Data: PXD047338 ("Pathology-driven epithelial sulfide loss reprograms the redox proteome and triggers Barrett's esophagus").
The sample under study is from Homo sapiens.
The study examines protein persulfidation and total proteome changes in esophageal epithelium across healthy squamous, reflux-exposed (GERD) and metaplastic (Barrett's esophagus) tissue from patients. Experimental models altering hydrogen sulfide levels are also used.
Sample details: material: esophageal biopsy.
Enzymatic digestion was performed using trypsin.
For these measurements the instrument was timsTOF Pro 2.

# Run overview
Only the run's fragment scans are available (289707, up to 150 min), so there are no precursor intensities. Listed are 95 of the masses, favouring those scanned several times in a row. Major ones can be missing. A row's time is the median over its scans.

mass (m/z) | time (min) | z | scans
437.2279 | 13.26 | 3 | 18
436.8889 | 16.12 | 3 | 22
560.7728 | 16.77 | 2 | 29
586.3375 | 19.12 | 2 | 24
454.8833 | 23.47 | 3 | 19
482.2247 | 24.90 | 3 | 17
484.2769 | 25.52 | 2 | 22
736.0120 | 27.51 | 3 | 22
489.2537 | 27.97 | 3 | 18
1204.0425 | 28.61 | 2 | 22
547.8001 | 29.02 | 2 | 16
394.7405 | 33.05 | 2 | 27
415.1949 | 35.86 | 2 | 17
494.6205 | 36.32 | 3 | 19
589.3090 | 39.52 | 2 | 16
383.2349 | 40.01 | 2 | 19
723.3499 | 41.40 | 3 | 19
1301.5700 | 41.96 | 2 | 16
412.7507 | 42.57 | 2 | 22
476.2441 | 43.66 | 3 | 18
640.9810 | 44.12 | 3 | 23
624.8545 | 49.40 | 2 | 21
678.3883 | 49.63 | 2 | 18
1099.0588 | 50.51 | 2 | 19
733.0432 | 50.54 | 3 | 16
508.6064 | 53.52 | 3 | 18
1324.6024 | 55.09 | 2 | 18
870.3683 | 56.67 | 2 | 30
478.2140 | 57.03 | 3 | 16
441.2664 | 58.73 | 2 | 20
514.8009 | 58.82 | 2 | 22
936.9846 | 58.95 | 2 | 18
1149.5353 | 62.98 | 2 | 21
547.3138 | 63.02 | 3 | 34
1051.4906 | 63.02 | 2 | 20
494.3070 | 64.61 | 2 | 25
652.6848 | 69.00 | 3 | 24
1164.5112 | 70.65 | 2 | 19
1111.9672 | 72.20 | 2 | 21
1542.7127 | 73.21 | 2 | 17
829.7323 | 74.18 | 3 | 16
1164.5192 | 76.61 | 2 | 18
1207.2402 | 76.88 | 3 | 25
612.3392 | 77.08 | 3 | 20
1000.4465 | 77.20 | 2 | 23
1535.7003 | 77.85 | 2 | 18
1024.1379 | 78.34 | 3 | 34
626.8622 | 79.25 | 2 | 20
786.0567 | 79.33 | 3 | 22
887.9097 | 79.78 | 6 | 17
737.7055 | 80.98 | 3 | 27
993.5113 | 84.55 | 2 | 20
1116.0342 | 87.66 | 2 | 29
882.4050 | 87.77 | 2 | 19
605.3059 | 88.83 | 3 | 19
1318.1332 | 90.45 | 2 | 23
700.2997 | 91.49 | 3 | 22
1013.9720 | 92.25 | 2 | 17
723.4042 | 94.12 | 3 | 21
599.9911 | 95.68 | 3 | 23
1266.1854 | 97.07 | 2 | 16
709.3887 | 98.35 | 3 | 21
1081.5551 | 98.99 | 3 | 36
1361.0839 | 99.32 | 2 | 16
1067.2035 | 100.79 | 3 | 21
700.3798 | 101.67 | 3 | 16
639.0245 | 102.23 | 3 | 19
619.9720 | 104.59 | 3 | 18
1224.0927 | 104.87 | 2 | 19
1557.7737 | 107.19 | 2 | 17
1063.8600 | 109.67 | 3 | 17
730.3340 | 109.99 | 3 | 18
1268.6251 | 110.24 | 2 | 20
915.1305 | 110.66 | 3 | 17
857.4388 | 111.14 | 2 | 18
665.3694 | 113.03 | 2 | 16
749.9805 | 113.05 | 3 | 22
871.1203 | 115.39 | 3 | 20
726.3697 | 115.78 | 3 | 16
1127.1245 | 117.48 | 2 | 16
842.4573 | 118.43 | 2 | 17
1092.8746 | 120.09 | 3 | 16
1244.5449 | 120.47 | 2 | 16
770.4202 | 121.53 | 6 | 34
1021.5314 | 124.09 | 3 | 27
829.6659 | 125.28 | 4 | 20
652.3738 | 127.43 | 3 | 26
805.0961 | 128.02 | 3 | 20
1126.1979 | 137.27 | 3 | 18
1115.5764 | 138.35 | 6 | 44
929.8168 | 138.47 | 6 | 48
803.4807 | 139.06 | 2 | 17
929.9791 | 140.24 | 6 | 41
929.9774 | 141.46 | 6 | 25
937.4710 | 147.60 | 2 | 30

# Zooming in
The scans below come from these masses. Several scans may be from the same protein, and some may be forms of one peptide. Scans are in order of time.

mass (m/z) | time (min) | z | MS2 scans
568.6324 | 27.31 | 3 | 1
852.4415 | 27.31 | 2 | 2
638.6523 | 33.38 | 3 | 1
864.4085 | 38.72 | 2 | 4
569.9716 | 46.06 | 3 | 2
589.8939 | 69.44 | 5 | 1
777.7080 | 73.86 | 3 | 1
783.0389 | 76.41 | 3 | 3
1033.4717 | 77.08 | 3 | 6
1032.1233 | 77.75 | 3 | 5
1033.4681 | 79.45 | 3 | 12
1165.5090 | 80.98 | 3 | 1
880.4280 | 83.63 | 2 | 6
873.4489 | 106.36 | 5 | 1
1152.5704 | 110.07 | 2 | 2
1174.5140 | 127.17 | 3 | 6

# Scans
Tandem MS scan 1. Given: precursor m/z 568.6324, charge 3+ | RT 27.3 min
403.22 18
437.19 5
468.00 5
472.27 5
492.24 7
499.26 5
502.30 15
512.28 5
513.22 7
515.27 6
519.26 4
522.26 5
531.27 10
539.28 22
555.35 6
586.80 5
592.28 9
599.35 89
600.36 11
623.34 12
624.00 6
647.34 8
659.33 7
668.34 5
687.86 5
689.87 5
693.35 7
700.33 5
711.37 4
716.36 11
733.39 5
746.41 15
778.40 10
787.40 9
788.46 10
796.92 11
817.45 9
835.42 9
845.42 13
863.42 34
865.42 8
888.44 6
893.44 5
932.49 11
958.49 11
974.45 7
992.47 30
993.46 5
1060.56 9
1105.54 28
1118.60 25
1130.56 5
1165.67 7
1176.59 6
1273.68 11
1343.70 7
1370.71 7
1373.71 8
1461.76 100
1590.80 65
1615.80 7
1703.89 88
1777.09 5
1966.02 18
ID: IESEKGKDAFPVAGQK
Estimated probability: 0.99
Fragment matches: 403.22 y4, 502.30 y5, 599.35 y6, 746.41 y7, 817.45 y8, 932.49 y9, 1060.56 y10, 623.34 y12^2+, 687.86 y13^2+, 1461.76 y14, 1590.80 y15, 958.49 b9, 1105.54 b10, 787.40 y15-17^2+, 1703.89 precursor

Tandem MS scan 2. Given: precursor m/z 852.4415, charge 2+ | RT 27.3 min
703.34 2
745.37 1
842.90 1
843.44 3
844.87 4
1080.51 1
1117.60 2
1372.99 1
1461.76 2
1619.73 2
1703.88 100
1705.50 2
ID: IESEKGKDAFPVAGQK
Estimated probability: 0.60
Fragment matches: 1117.60 y11, 1461.76 y14, 843.44 precursor-18^2+

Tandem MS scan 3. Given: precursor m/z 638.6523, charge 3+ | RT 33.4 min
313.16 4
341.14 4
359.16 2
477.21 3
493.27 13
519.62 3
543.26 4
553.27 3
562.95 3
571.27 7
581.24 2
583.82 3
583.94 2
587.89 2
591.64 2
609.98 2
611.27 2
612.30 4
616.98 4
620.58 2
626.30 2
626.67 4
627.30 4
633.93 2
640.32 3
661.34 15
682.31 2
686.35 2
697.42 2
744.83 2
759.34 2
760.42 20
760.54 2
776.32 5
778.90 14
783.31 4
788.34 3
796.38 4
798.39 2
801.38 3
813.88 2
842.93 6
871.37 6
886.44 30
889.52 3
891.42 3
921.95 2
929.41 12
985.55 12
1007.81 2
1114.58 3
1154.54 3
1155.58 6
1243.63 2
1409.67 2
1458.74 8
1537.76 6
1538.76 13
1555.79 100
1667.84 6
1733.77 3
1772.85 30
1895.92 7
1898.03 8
ID: AASEPSKEEPQVEQLGSK
Estimated probability: 0.99
Fragment matches: 661.34 y6, 760.42 y7, 493.27 y9^2+, 1114.58 y10, 1243.63 y11, 686.35 y12^2+, 1458.74 y13, 1555.79 y14, 842.93 y15^2+, 886.44 y16^2+, 921.95 y17^2+, 359.16 b4, 929.41 b9, 1154.54 b11, 627.30 b12^2+, 1537.76 y14-18, 1538.76 y14-17, 1667.84 y15-17, 341.14 b4-18, 571.27 internal PSKEE

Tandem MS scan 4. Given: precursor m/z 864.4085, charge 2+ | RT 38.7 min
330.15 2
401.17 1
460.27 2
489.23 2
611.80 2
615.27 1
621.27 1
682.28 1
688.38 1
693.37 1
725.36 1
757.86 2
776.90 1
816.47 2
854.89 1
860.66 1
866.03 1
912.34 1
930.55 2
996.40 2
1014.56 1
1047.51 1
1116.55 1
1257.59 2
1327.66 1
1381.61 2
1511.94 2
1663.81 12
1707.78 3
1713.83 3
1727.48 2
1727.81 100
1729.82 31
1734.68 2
ID: DVDSAYM[Oxidation]NKVELQ[Deamidated]AK
Estimated probability: 0.65
Fragment matches: 460.27 y4, 688.38 y6, 816.47 y7, 1381.61 b12, 611.80 y10-18^2+

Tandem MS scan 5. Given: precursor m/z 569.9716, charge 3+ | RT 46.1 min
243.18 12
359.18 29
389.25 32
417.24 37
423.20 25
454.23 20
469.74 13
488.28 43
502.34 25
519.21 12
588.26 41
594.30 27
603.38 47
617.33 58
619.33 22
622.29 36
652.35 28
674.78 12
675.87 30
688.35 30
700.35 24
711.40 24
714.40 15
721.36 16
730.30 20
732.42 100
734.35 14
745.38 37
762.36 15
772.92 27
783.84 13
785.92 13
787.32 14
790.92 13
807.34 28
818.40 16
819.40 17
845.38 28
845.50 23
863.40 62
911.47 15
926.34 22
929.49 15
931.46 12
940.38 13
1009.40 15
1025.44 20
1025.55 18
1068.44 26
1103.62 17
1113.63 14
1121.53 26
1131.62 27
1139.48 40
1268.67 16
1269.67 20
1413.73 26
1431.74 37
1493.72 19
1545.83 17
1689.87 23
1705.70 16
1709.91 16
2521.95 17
ID: YLYHGQTLETLGGKK
Estimated probability: 0.99
Fragment matches: 389.25 y4, 502.34 y5, 603.38 y6, 732.42 y7, 845.50 y8, 1131.62 y11, 1268.67 y12, 1431.74 y13, 772.92 y14^2+, 762.36 b6, 863.40 b7, 714.40 y7-18, 1113.63 y11-18, 1413.73 y13-18, 845.38 b7-18, 423.20 b7-18^2+, 734.35 a6, 1269.67 y12 M+1

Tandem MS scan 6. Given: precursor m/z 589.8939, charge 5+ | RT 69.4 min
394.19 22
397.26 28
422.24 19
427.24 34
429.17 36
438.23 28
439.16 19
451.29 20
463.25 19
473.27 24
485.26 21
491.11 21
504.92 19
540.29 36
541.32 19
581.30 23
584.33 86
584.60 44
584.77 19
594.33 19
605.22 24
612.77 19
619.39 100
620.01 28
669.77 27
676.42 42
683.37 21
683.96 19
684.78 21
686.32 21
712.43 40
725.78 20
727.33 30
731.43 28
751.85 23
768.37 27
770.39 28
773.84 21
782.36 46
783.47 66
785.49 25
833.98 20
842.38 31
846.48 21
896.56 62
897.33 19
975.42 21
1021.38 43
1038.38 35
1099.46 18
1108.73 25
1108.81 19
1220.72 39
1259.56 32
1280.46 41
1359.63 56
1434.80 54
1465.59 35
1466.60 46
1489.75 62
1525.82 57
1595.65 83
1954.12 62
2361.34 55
ID: AM[Oxidation]DEM[Oxidation]NGKEIEGEEIEIVLAKPPDKK
Estimated probability: 0.90
Fragment matches: 584.33 y5, 712.43 y6, 783.47 y7, 896.56 y8, 1108.73 y10, 619.39 y11^2+, 1038.38 b9, 1466.60 b13, 1220.72 y11-17, 731.43 y13-18^2+, 1021.38 b9-17, 485.26 internal EIEI

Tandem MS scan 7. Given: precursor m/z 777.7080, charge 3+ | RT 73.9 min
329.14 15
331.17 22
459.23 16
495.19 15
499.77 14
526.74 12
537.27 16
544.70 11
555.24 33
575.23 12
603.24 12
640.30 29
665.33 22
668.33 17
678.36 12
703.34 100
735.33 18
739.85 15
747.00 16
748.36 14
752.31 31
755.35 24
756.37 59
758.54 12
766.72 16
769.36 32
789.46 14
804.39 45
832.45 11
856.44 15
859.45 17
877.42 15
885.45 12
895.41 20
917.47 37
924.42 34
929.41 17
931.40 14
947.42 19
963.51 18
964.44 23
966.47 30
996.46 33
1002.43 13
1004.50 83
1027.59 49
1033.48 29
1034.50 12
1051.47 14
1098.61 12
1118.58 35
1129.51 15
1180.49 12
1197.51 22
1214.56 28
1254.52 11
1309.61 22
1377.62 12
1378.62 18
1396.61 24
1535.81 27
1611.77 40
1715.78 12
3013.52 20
ID: QSNNKYAASSYLSLTPEQW[Oxidation]K
Estimated probability: 0.35
Fragment matches: 703.34 y5, 804.39 y6, 917.47 y7, 1004.50 y8, 735.33 b6, 877.42 b8, 964.44 b9, 1051.47 b10, 1214.56 b11, 331.17 y2-18, 555.24 b5-17, 947.42 b9-17, 1033.48 b10-18, 1197.51 b11-17, 1309.61 b12-18, 1611.77 b15-17

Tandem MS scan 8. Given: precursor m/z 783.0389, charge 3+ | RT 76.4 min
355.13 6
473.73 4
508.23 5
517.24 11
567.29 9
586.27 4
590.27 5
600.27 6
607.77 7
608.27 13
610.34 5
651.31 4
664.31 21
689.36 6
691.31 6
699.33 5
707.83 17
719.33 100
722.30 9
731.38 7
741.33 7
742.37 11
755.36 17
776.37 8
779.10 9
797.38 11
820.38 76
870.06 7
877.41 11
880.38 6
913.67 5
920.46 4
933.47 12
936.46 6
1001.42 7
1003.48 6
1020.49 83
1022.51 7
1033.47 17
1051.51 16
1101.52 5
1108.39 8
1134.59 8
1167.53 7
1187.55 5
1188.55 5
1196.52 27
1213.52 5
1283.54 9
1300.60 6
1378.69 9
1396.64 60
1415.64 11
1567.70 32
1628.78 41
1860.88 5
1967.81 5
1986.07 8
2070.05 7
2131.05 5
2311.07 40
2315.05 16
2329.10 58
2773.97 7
ID: QSNNKYAASSYLSLTPEQW[Dioxidation]K
Estimated probability: 0.25
Fragment matches: 719.33 y5, 820.38 y6, 933.47 y7, 1020.49 y8, 567.29 y9^2+, 877.41 b8, 607.77 b11^2+, 664.31 b12^2+, 707.83 b13^2+, 1628.78 b15, 1101.52 y19-17^2+, 1033.47 b10-18, 517.24 b10-18^2+, 1196.52 b11-18, 1396.64 b13-18, 755.36 b14-18^2+

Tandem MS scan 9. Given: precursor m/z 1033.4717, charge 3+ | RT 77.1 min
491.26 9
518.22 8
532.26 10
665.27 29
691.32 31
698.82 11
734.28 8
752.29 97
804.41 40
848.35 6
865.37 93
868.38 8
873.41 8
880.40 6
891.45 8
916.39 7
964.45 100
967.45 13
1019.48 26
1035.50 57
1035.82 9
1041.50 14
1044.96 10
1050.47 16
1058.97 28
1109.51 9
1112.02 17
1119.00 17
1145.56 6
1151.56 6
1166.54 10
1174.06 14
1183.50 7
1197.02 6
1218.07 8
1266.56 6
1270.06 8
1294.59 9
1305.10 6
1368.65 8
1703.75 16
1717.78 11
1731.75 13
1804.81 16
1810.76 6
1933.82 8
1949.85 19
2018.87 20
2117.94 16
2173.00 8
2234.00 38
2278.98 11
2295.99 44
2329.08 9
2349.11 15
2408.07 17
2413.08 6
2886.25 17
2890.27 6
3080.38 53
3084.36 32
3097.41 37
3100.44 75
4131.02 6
ID: not identified

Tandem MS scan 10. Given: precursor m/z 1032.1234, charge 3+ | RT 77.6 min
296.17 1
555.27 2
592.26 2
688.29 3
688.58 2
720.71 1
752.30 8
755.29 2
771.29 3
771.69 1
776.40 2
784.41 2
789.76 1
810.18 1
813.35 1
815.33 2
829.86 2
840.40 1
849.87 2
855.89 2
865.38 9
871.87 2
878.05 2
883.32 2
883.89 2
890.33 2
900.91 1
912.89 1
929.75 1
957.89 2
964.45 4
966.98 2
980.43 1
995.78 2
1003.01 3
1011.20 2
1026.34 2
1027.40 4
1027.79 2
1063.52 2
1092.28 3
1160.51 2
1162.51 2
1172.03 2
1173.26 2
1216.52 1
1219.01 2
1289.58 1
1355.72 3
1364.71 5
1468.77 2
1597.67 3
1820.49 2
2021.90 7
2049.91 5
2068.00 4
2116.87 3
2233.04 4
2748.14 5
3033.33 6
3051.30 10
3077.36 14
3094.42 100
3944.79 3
ID: TLYDAELSQMQSHISDTSVVLSM[Oxidation]DNNR + an aluminium ion in place of three protons (+23.958 Da) (site open)
Estimated probability: 0.40
Fragment matches: 752.30 y6, 865.38 y7, 964.45 y8, 1063.52 y9, 2049.91 y18, 1289.58 y23^2+, 1172.03 b21^2+, 855.89 b15-18^2+

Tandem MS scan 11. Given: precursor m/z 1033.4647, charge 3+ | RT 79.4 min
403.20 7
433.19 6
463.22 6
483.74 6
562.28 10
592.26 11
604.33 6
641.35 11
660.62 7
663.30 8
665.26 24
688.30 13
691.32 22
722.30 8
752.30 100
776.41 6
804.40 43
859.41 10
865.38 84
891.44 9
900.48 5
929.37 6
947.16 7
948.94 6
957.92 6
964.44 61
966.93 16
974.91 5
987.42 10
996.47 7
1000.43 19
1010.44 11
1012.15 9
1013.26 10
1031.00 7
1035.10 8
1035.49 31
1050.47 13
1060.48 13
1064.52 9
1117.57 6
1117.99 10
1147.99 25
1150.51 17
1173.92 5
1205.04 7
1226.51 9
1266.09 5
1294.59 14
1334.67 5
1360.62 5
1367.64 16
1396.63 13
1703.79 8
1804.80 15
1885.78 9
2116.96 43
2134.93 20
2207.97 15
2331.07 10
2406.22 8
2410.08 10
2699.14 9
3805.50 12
ID: none found

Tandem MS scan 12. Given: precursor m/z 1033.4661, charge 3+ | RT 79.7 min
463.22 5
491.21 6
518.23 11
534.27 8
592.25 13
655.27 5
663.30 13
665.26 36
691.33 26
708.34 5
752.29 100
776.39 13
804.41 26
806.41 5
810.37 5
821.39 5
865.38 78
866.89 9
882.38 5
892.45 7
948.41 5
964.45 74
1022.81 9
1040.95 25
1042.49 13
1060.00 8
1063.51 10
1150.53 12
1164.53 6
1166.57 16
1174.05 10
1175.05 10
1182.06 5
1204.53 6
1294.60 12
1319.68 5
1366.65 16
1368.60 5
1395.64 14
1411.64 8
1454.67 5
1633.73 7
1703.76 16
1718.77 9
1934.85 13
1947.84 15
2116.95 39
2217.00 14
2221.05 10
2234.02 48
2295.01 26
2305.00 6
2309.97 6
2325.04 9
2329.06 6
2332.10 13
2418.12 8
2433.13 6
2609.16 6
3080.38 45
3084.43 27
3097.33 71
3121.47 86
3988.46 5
ID: [Formyl]-TLYDAELSQMQSHISDTSVVLSM[Oxidation]DNNR
Estimated probability: 0.20
Next best: T[Formyl]LYDAELSQMQSHISDTSVVLSM[Oxidation]DNNR, probability 0.15
The doubt is over which residue is modified.
Fragment matches for the first candidate: 518.23 y4, 665.26 y5, 752.29 y6, 865.38 y7, 964.45 y8, 1063.51 y9, 1150.53 y10, 1366.65 y12, 1703.76 y15, 592.25 b5, 866.89 b15^2+, 2234.02 b20, 1174.05 b21^2+, 2116.95 b19-18, 2217.00 b20-17, 2329.06 b21-18, 463.22 internal LYDA

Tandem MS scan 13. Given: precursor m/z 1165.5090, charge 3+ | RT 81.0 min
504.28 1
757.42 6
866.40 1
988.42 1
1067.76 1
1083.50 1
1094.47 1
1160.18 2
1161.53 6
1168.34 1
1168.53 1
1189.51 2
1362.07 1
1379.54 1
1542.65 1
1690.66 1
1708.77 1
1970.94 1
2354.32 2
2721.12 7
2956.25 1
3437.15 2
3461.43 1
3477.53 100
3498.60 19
ID: LAMNQNTDKISGSGSNSDMMENSKEEGTSSSEK as its M+1 isotope
Estimated probability: 0.50
Fragment matches: 1168.53 y11, 1542.65 y14, 2721.12 y26

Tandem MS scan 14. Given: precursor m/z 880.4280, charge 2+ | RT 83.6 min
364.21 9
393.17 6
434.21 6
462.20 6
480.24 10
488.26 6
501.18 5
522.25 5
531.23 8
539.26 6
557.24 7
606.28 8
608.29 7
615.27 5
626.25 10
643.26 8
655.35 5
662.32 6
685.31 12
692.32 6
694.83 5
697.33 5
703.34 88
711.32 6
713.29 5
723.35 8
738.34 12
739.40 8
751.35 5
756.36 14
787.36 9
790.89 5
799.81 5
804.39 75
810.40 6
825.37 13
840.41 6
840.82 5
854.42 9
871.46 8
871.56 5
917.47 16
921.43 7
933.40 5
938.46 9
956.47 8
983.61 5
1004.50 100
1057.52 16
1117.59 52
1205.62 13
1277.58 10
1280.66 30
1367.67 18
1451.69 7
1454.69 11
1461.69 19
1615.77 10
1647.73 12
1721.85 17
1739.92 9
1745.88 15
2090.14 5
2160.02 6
ID: YAASSYLSLTPEQW[Oxidation]K
Estimated probability: 0.60
Next best: YAASSYLSLTP[Oxidation]EQWK, probability 0.10
The doubt is over which residue is modified.
Fragment matches for the first candidate: 703.34 y5, 804.39 y6, 917.47 y7, 1004.50 y8, 1117.59 y9, 1280.66 y10, 1367.67 y11, 1454.69 y12, 643.26 b6, 756.36 b7, 956.47 b9, 1057.52 b10, 787.36 y6-17, 462.20 b5-18, 738.34 b7-18, 825.37 b8-18, 938.46 b9-18

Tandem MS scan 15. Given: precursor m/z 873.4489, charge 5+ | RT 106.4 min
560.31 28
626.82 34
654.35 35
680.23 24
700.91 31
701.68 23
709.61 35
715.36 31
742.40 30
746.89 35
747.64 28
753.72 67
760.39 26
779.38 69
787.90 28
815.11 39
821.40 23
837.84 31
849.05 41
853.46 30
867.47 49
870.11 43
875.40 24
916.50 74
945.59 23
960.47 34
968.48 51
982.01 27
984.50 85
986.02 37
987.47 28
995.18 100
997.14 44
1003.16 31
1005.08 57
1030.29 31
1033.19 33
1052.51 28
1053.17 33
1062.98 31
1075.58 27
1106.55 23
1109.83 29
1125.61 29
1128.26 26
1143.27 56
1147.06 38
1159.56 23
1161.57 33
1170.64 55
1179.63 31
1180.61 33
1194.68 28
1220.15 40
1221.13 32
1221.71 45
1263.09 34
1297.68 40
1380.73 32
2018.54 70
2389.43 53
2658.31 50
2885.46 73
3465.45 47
ID: no peptide assigned

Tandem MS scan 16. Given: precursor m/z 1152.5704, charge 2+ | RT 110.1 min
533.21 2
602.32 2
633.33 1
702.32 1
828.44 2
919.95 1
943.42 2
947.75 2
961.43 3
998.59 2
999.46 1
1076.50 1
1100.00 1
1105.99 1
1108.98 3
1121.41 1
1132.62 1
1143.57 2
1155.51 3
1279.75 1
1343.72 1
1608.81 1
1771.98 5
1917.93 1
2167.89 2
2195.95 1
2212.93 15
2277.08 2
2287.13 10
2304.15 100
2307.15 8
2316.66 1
ID: TQTSDPAM[Oxidation]LPTM[Oxidation]IGLLAEAGVR
Estimated probability: 0.60
Fragment matches: 602.32 y6, 998.59 y10, 1343.72 y13, 533.21 b5, 961.43 b9, 943.42 b9-18, 1143.57 precursor-18^2+, 2304.15 precursor

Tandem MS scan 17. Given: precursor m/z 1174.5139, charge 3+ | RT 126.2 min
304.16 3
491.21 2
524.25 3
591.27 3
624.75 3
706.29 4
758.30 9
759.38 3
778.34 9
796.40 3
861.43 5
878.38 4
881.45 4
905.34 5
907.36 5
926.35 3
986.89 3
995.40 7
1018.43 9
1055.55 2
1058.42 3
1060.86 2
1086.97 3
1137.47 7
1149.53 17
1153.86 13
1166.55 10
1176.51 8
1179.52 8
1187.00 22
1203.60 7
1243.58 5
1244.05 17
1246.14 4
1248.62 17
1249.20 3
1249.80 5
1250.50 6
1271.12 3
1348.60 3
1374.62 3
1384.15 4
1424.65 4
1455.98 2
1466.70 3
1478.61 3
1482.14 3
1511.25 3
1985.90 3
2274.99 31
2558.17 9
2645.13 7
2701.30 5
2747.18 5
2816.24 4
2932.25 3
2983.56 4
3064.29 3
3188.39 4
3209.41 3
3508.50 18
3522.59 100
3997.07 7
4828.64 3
ID: SNLFEDATSALVTGQSYENM[Oxidation]VTEIMSM[Dioxidation]GYER
Estimated probability: 0.25
Next best: SNLFEDATSALVTGQSYENM[Oxidation]VTEIM[Dioxidation]SMGYER, probability 0.15
The doubt is over which residue is modified.
Fragment matches for the first candidate: 304.16 y2, 524.25 y4, 905.34 y7, 1018.43 y8, 624.75 y10^2+, 1058.42 y17^2+, 1137.47 y19^2+, 1187.00 y20^2+, 2816.24 y25, 591.27 b5, 706.29 b6, 878.38 b8, 1149.53 b11, 1248.62 b12

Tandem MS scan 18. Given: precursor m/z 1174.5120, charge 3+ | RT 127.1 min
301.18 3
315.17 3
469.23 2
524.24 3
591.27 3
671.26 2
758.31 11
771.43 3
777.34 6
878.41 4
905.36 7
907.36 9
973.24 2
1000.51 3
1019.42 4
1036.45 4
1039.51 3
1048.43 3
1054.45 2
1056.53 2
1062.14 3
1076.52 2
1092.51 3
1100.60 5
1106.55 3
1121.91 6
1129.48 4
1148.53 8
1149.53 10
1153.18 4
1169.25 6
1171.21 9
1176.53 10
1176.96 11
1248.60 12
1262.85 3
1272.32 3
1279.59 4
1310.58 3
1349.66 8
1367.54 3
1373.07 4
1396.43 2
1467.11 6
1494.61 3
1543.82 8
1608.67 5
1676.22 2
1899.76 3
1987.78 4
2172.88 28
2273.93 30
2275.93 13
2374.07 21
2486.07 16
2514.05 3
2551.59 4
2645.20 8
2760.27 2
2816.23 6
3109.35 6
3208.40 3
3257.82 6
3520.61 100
ID: SNLFEDATSALVTGQSYENMVTEIM[Dioxidation]SM[Oxidation]GYER
Estimated probability: 0.25
Next best: SNLFEDATSALVTGQSYENM[Dioxidation]VTEIMSM[Oxidation]GYER, probability 0.15
The doubt is over which residue is modified.
Fragment matches for the first candidate: 524.24 y4, 758.31 y6, 1494.61 y12, 1608.67 y13, 1987.78 y16, 2172.88 y18, 2273.93 y19, 2486.07 y21, 2816.23 y25, 315.17 b3, 591.27 b5, 777.34 b7, 878.41 b8, 1036.45 b10, 1149.53 b11, 1248.60 b12, 1349.66 b13, 1019.42 b10-17, 1153.18 precursor-64^3+

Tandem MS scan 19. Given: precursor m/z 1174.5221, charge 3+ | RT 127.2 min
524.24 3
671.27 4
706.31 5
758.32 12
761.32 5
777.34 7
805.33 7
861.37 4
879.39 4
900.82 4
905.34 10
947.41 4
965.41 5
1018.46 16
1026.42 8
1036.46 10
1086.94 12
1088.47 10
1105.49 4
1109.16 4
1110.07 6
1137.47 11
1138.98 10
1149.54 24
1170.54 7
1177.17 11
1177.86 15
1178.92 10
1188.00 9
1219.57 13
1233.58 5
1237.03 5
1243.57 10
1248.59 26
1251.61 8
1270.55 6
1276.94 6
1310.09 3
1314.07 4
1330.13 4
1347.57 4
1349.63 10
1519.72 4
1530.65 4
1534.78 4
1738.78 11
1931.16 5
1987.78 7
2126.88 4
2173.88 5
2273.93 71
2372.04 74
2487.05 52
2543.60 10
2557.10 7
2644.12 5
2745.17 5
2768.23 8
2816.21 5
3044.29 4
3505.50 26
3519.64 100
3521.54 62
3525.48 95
ID: SNLFEDATSALVTGQSYENM[Oxidation]VTEIM[Dioxidation]SMGYER
Estimated probability: 0.20
Next best: SNLFEDATSALVTGQSYENMVTEIM[Dioxidation]SM[Oxidation]GYER, probability 0.10; SNLFEDATSALVTGQSYENM[Oxidation]VTEIMSM[Dioxidation]GYER, probability 0.10
The doubt is over which residue is modified.
Fragment matches for the first candidate: 524.24 y4, 905.34 y7, 1347.57 y11, 1987.78 y16, 1086.94 y18^2+, 2273.93 y19, 1137.47 y19^2+, 1243.57 y21^2+, 2557.10 y22, 2644.12 y23, 2745.17 y24, 2816.21 y25, 1530.65 y27^2+, 706.31 b6, 777.34 b7, 965.41 b9, 1036.46 b10, 1149.54 b11, 1248.59 b12, 1349.63 b13, 1270.55 y22-17^2+, 1314.07 y23-17^2+, 861.37 b8-17, 947.41 b9-18, 1018.46 b10-18, 2487.05 b23-17

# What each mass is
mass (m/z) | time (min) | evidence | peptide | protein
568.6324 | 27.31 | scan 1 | IESEKGKDAFPVAGQK | RAD23B
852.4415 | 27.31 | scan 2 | IESEKGKDAFPVAGQK (uncertain) | RAD23B, if the peptide is right
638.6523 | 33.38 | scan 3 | AASEPSKEEPQVEQLGSK | C6orf47
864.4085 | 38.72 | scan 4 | DVDSAYM[Oxidation]NKVELQ[Deamidated]AK (uncertain) | KRT3 (or a close relative), a contaminant, if the peptide is right
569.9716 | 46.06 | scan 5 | YLYHGQTLETLGGKK | TGFBI
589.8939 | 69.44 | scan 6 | AM[Oxidation]DEM[Oxidation]NGKEIEGEEIEIVLAKPPDKK | HNRNPR
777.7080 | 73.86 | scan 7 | QSNNKYAASSYLSLTPEQW[Oxidation]K (only a guess) | Immunoglobulin lambda-1 light chain (P0DOX8) (or a close relative), if the peptide is right
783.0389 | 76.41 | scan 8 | QSNNKYAASSYLSLTPEQW[Dioxidation]K (only a guess) | Immunoglobulin lambda-1 light chain (P0DOX8) (or a close relative), if the peptide is right
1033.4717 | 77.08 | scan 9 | unlabelled | -
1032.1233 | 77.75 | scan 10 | TLYDAELSQMQSHISDTSVVLSM[Oxidation]DNNR with an aluminium ion in place of three protons (+23.958 Da) (unlocalised) (only a guess) | KRT3 (or a close relative), a contaminant, if the peptide is right
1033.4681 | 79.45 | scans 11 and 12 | [Formyl]-TLYDAELSQMQSHISDTSVVLSM[Oxidation]DNNR (only a guess) | KRT3 (or a close relative), a contaminant, if the peptide is right
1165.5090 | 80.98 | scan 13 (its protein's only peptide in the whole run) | LAMNQNTDKISGSGSNSDMMENSKEEGTSSSEK as its M+1 isotope (only a guess) | ATRX, if the peptide is right (rests on one peptide)
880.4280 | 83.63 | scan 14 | YAASSYLSLTPEQW[Oxidation]K (uncertain) | Immunoglobulin lambda-1 light chain (P0DOX8) (or a close relative), if the peptide is right
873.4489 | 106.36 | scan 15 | unlabelled | -
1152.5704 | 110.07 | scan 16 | TQTSDPAM[Oxidation]LPTM[Oxidation]IGLLAEAGVR (uncertain) | PHGDH, if the peptide is right
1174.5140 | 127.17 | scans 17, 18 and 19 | SNLFEDATSALVTGQSYENM[Oxidation]VTEIMSM[Dioxidation]GYER (only a guess) | RAD23B, if the peptide is right